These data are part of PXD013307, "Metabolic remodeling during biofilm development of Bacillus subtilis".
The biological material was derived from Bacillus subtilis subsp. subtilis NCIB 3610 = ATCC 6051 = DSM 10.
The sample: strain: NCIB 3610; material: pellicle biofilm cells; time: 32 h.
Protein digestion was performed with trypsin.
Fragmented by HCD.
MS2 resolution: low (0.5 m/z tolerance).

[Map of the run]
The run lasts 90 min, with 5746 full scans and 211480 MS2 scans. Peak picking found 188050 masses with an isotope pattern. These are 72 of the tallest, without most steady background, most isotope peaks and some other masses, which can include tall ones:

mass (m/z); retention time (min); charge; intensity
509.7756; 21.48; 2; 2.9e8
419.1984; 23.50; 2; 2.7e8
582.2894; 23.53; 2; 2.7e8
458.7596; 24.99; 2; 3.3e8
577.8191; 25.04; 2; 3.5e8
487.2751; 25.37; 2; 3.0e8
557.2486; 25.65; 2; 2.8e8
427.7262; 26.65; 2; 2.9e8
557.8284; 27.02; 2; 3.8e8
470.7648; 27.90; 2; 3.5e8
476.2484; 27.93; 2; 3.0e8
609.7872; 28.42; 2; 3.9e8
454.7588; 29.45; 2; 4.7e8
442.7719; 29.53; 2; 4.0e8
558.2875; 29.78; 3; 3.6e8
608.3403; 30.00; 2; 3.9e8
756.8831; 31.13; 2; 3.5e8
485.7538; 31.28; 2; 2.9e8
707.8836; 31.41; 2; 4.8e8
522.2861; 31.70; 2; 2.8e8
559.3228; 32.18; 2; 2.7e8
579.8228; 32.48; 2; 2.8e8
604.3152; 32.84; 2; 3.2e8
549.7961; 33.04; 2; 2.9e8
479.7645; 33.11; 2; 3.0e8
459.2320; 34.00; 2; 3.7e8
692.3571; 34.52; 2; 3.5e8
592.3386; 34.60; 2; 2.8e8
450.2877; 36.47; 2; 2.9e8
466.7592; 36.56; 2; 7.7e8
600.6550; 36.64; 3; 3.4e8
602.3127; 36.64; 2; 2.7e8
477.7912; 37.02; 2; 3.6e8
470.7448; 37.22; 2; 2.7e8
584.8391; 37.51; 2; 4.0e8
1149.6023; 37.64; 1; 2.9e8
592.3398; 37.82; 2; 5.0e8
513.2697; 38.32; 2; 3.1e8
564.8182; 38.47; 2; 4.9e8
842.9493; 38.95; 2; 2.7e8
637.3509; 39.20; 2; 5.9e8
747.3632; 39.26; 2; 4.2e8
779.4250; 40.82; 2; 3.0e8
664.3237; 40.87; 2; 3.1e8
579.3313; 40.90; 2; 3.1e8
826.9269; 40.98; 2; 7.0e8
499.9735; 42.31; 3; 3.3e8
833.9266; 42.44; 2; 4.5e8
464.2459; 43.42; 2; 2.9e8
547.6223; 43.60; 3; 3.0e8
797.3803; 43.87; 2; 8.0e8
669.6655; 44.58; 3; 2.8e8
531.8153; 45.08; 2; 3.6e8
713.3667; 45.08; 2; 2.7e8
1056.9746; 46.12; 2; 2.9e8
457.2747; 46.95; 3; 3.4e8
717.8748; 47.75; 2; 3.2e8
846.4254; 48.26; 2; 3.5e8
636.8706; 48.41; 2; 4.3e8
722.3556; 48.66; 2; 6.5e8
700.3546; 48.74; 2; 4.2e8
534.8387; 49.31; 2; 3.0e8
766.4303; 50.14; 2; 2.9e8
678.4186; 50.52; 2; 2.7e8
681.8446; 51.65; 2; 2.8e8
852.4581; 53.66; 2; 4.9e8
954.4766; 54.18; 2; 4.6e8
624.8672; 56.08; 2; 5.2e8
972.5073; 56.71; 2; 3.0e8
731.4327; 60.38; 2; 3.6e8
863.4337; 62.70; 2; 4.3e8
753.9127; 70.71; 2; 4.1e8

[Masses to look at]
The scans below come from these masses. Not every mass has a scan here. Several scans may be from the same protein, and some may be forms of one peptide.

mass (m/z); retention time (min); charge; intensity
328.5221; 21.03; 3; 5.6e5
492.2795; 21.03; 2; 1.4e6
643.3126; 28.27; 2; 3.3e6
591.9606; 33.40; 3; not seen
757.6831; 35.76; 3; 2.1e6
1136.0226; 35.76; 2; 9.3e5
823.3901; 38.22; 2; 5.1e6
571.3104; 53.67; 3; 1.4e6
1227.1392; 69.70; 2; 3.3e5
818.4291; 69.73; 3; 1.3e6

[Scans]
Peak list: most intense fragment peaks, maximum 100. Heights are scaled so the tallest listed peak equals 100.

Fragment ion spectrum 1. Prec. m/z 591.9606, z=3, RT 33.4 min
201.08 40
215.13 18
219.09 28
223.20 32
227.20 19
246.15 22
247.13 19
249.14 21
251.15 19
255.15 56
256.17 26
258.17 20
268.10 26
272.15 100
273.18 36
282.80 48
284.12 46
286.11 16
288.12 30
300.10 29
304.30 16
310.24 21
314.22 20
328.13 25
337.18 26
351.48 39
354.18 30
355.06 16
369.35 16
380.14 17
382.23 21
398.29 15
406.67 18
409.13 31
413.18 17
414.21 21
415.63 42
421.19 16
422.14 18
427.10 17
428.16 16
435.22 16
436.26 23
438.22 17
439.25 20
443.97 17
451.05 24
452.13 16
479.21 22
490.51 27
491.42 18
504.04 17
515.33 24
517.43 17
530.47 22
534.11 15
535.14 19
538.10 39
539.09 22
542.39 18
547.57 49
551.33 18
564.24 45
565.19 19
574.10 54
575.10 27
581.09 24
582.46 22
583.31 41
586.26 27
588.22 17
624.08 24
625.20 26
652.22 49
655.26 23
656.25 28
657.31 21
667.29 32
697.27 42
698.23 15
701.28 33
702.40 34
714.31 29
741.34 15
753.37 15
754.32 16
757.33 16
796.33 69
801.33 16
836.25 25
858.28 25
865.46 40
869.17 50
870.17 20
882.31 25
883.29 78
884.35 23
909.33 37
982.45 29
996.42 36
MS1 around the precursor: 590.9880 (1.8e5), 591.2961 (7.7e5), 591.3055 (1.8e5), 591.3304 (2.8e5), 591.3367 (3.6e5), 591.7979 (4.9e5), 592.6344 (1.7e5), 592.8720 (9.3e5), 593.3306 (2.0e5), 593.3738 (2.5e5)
Ion assignments:
m/z 796.33: y6
m/z 564.24: b6-H2O
m/z 697.27: b7
m/z 865.46: b9
m/z 538.10: y4
m/z 909.33: y7
m/z 667.29: y5
m/z 409.13: y3
m/z 414.21: b4
m/z 258.17: b2
m/z 565.19: b6-H2O M+1
m/z 698.23: b7 M+1
Candidate sequences:
#1 KEGVPADPALEEESFR | very strong, 99%

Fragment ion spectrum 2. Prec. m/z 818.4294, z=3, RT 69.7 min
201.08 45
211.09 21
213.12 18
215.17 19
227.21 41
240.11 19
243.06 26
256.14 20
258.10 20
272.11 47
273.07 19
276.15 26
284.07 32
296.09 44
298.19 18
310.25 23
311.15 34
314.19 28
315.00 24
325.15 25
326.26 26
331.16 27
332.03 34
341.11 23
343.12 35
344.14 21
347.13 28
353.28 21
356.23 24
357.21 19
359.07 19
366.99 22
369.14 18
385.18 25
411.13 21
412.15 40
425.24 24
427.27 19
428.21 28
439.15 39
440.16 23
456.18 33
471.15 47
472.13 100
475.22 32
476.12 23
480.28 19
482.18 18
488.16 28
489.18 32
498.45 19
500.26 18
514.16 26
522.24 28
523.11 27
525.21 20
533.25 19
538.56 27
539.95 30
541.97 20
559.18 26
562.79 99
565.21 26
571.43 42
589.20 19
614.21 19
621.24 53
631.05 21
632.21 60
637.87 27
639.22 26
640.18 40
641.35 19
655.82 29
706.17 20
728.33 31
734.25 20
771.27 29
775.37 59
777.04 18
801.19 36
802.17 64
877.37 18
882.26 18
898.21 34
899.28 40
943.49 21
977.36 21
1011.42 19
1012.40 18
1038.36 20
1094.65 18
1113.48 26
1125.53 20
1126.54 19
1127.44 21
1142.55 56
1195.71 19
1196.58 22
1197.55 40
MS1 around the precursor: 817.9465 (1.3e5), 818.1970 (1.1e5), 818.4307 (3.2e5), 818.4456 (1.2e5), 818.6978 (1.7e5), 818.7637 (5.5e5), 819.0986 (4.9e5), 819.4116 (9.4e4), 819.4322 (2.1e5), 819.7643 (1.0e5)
Ion assignments:
m/z 201.08: b2
m/z 296.09: b3-H2O
m/z 898.21: y7
m/z 456.18: b5
m/z 314.19: b3
m/z 347.13: y3
m/z 639.22: y5
m/z 276.15: y2
m/z 385.18: b4
m/z 1196.58: y10
m/z 258.10: y2-H2O
m/z 1125.53: y9
m/z 1011.42: y8
m/z 1094.65: b11
Candidate sequences:
#1 LSLAAPVLETVYANLQMYEAEK | very strong, 99%

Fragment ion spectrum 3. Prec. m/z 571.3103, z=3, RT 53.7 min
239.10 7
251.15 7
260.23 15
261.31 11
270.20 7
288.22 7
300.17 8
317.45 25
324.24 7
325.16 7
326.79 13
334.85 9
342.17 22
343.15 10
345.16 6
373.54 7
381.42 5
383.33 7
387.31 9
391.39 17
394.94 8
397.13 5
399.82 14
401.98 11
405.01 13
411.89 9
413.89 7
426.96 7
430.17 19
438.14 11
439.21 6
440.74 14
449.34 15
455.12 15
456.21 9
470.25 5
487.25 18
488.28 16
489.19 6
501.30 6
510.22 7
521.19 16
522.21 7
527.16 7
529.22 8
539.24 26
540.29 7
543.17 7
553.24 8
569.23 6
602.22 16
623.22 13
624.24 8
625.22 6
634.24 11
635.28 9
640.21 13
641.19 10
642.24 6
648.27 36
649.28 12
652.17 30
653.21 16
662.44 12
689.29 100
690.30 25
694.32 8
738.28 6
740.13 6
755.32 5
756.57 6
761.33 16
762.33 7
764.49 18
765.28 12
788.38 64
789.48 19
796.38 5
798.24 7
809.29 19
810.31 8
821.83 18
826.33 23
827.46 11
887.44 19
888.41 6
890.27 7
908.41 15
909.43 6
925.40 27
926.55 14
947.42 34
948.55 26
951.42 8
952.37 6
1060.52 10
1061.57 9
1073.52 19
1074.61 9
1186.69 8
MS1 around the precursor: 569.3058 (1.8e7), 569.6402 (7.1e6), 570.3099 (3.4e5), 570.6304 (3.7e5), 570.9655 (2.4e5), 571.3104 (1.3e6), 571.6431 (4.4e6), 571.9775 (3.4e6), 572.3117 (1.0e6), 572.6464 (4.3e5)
Ion assignments:
m/z 788.38: y14^2+
m/z 648.27: y5
m/z 947.42: y8
m/z 652.17: b6
m/z 948.55: y8 M+1
m/z 539.24: b5
m/z 488.28: y4
m/z 521.19: b5-H2O
m/z 653.21: b6 M+1
m/z 761.33: y6
m/z 326.79: b6^2+
m/z 649.28: y5 M+1
m/z 634.24: b6-H2O
m/z 438.14: b4
m/z 1060.52: y9
m/z 411.89: b8^2+
m/z 387.31: y3
m/z 951.42: b9
m/z 762.33: y6 M+1
m/z 383.33: b7^2+
m/z 239.10: b2
m/z 288.22: y2
m/z 540.29: b5 M+1
m/z 522.21: b5-H2O M+1
m/z 489.19: y4 M+1
m/z 470.25: y4-H2O
Candidate sequences:
#1 HTAQTLIGEIC(cam)TVLR | very strong, 99%

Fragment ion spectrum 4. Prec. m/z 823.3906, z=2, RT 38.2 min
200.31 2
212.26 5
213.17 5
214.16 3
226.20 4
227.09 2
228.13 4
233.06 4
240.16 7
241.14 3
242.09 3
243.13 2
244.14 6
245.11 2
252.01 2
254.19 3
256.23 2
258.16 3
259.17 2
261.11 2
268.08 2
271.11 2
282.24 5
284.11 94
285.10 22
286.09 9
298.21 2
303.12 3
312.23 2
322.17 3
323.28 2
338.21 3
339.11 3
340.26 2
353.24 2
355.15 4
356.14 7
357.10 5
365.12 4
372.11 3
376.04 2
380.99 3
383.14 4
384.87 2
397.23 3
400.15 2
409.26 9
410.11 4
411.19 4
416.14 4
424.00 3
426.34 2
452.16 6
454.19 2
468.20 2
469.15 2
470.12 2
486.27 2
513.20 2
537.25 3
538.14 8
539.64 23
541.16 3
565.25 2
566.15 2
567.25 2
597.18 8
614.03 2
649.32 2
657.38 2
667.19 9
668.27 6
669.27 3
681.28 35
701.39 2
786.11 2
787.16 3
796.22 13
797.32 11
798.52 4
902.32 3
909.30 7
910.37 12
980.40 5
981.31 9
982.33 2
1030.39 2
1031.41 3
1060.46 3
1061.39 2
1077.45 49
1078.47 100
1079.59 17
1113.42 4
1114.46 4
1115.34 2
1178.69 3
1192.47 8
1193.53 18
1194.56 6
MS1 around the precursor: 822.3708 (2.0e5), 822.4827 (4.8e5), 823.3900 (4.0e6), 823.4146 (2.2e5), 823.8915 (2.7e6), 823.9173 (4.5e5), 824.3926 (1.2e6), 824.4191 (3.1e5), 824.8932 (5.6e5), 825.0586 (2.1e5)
Relative to scan 1, this peptide measures about 128.09 Da lighter. Recurring here: scan 1's y3, y4, y5, y6 and y7. Moved by the same mass: that scan's b4 to 286.09 (b3 here).
Ion assignments:
m/z 1077.45: y9
m/z 681.28: y12^2+
m/z 539.64: y9^2+
m/z 796.22: y6
m/z 409.26: y3
m/z 286.09: b3
m/z 667.19: y5
m/z 1192.47: y10
m/z 538.14: y4
m/z 909.30: y7
m/z 980.40: y8
m/z 355.15: a4
m/z 383.14: b4
m/z 365.12: b4-H2O
m/z 322.17: y2
m/z 541.16: a6
m/z 1060.46: y9-NH3
m/z 268.08: b3-H2O
m/z 454.19: b5
m/z 1061.39: y9-NH3 M+1
Candidate sequences:
#1 EGVPADPALEEESFR | very strong, 99%

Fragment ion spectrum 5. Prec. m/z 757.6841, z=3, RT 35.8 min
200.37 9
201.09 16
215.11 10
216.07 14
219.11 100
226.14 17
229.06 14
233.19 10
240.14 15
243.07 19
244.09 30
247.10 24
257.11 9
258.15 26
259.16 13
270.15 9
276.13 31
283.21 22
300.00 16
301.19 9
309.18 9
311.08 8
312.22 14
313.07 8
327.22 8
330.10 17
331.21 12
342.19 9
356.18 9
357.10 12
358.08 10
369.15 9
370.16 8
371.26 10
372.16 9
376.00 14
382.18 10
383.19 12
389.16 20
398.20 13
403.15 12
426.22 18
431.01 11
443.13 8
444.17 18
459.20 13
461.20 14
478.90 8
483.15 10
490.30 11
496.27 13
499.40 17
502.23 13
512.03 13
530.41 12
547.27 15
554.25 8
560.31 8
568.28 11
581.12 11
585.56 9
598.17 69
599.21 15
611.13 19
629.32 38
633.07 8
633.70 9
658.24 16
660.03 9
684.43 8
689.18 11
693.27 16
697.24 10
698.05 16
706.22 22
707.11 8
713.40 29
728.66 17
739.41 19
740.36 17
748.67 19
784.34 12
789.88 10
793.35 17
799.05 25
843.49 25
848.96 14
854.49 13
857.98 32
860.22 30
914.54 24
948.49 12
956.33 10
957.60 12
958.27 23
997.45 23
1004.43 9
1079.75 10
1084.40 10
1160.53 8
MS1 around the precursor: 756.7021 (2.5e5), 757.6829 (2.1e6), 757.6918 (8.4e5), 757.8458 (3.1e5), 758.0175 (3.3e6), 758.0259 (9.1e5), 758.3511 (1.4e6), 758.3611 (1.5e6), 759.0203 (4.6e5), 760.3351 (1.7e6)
Ion assignments:
m/z 219.11: a2
m/z 276.13: y2
m/z 258.15: y2-H2O
m/z 799.05: y14^2+
m/z 843.49: y7
m/z 247.10: b2
m/z 389.16: y3
m/z 698.05: y12^2+
m/z 658.24: b12^2+ or b6-NH3
m/z 547.27: y9^2+ or b5
m/z 229.06: b2-H2O
m/z 376.00: b3
m/z 502.23: y4
m/z 948.49: y17^2+
m/z 371.26: y3-H2O
m/z 478.90: y8^2+
Candidate sequences:
#1 DMENGQTTEGDHLHGFLIEK | moderate, 70%
#2 DMENGQTTEGDHLHGFLLEK | very weak, 30%
The sequence fits with Ile and with Leu.

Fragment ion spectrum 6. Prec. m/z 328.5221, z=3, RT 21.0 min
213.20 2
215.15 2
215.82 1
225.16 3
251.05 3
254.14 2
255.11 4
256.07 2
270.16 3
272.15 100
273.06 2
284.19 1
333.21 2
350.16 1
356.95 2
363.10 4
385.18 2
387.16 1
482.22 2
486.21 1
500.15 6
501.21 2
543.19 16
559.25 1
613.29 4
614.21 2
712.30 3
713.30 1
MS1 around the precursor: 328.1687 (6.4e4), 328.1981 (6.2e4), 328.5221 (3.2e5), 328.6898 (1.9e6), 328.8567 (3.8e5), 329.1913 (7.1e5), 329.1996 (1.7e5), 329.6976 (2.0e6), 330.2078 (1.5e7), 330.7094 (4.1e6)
Ion assignments:
m/z 272.15: b3
m/z 500.15: y4
m/z 613.29: y5
m/z 363.10: y3
m/z 712.30: y6
m/z 251.05: y4^2+
m/z 501.21: y4 M+1
m/z 614.21: y5 M+1
m/z 713.30: y6 M+1
Candidate sequences:
#1 TGLVIHSEK | very strong, 99%

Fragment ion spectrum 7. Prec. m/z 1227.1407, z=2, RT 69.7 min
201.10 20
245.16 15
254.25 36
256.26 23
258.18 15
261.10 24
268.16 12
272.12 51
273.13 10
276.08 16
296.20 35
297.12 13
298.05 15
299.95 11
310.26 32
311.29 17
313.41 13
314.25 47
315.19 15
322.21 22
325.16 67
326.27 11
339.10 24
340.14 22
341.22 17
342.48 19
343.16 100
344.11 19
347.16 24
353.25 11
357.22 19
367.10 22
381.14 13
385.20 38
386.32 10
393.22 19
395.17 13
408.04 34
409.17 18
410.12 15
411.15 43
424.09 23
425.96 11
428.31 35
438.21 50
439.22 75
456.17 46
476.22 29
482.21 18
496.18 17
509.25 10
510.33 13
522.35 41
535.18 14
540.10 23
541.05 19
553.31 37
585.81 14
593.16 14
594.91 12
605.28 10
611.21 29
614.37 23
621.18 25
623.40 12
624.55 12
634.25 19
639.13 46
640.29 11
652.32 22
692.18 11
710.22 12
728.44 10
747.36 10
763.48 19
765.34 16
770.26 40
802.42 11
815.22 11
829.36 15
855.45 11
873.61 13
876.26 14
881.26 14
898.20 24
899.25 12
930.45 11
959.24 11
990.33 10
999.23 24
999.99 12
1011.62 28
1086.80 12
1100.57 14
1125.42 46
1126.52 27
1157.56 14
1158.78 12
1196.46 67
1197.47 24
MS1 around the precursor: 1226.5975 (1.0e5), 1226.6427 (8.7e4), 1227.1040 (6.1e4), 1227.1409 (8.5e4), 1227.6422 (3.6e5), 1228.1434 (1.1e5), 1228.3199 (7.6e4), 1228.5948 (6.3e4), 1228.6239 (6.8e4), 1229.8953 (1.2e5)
Same neutral mass as scan 2, in a different charge state and at about the same time. Recurring here: that scan's b4, b5, y2, y3, y5, y7, y9 and y10.
Ion assignments:
m/z 1196.46: y10
m/z 438.21: b5-H2O
m/z 314.25: b3
m/z 456.17: b5
m/z 639.13: y5
m/z 1125.42: y9
m/z 770.26: y6
m/z 385.20: b4
m/z 553.31: b6
m/z 296.20: b3-H2O
m/z 476.22: y4
m/z 1126.52: y9 M+1
m/z 621.18: y5-H2O
m/z 898.20: y7
m/z 1197.47: y10 M+1
m/z 347.16: y3
m/z 652.32: b7
m/z 367.10: b4-H2O
m/z 201.10: b2
m/z 357.22: a4
m/z 634.25: b7-H2O
m/z 276.08: y2
m/z 765.34: b8
m/z 535.18: b6-H2O
m/z 881.26: y7-NH3
m/z 899.25: y7 M+1
m/z 640.29: y5 M+1
m/z 747.36: b8-H2O
m/z 386.32: b4 M+1
Candidate sequences:
#1 LSLAAPVLETVYANLQMYEAEK | very strong, 99%

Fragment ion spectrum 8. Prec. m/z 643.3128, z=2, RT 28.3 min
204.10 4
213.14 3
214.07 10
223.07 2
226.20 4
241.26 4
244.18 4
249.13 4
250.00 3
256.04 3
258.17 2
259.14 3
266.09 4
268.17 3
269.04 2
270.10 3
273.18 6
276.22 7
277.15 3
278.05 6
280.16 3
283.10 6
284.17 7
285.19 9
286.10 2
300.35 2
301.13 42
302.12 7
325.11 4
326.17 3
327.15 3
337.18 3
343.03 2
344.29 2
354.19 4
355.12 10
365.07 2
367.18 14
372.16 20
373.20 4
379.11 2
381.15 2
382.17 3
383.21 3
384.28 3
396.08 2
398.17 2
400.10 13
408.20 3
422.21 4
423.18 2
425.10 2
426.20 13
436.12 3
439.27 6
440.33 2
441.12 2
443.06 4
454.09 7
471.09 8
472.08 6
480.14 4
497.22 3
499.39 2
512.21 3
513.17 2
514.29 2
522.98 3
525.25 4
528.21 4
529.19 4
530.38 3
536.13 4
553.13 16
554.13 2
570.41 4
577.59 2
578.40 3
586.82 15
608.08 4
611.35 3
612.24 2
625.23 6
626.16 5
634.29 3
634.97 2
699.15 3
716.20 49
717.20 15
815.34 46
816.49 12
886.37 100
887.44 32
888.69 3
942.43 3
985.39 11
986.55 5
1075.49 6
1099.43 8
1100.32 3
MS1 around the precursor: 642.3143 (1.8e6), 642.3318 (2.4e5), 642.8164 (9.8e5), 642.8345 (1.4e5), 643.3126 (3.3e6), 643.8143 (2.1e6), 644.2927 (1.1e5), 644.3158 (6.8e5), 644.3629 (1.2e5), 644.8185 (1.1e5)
Ion assignments:
m/z 886.37: y7
m/z 716.20: y5
m/z 815.34: y6
m/z 301.13: b3
m/z 887.44: y7 M+1
m/z 372.16: a4
m/z 553.13: y4
m/z 717.20: y5 M+1
m/z 400.10: b4
m/z 816.49: y6 M+1
m/z 985.39: y8
m/z 471.09: b5
m/z 1099.43: y9
m/z 454.09: b5-NH3
m/z 283.10: b3-H2O
m/z 439.27: y3
m/z 986.55: y8 M+1
m/z 536.13: y4-NH3
m/z 382.17: b4-H2O
m/z 1100.32: y9 M+1
m/z 554.13: y4 M+1
m/z 440.33: y3 M+1
Candidate sequences:
#1 GENVAVYNYTR | very strong, 99%

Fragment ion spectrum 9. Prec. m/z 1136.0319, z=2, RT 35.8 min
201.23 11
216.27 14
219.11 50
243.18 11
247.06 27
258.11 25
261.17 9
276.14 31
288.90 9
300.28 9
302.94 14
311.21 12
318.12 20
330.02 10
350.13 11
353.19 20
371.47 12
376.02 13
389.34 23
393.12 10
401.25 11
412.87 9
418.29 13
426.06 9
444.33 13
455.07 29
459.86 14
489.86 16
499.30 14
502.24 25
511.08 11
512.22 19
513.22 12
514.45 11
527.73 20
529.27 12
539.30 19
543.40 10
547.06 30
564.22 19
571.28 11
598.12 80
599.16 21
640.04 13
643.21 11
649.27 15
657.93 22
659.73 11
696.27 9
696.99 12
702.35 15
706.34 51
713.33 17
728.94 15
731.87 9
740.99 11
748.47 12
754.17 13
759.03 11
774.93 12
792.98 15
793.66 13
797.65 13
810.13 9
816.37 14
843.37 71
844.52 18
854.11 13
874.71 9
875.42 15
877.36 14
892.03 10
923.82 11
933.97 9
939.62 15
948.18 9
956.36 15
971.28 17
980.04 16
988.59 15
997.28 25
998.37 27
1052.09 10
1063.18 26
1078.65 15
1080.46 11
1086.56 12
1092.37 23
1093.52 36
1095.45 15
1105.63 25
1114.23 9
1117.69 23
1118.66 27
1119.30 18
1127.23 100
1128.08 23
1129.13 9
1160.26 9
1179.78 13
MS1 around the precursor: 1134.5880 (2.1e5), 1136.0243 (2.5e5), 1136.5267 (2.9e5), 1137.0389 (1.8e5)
Ion assignments:
m/z 1127.23: parent-H2O^2+
m/z 843.37: y7
m/z 706.34: y6
m/z 219.11: a2
m/z 1093.52: y9
m/z 276.14: y2
m/z 547.06: b5
m/z 247.06: b2
m/z 1063.18: b10 or b19^2+
m/z 502.24: y4
m/z 389.34: y3
m/z 844.52: y7 M+1
m/z 649.27: y5
m/z 956.36: y8
m/z 877.36: b8
m/z 376.02: b3
m/z 1160.26: b11-H2O
Candidate sequences:
#1 DMENGQTTEGDHLHGFLIEK | weak, 60%
#2 DMENGQTTEGDHLHGFLLEK | very weak, 25%
The sequence fits with Ile and with Leu.

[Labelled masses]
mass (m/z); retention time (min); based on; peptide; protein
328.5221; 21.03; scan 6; TGLVIHSEK; ykpB
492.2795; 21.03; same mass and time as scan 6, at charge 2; TGLVIHSEK; ykpB
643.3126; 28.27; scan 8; GENVAVYNYTR; gntZ
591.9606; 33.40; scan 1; KEGVPADPALEEESFR; ykpB
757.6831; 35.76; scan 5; DMENGQTTEGDHLHGFLIEK (I or L uncertain); ykpB
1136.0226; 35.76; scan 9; DMENGQTTEGDHLHGFLIEK (I or L uncertain); ykpB
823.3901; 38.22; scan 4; EGVPADPALEEESFR; ykpB
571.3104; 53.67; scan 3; HTAQTLIGEIC(cam)TVLR; ykpB
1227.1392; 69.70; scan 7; LSLAAPVLETVYANLQMYEAEK; ykpB
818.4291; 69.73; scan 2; LSLAAPVLETVYANLQMYEAEK; ykpB

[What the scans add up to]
- Scans 1, 2, 3, 4, 5, 6, 7 and 9: 6 peptides of Uncharacterized oxidoreductase YkpB (ykpB, O31717). These scans cover residues 41-49, 213-243, 259-278 and 282-303 of its 303 residues.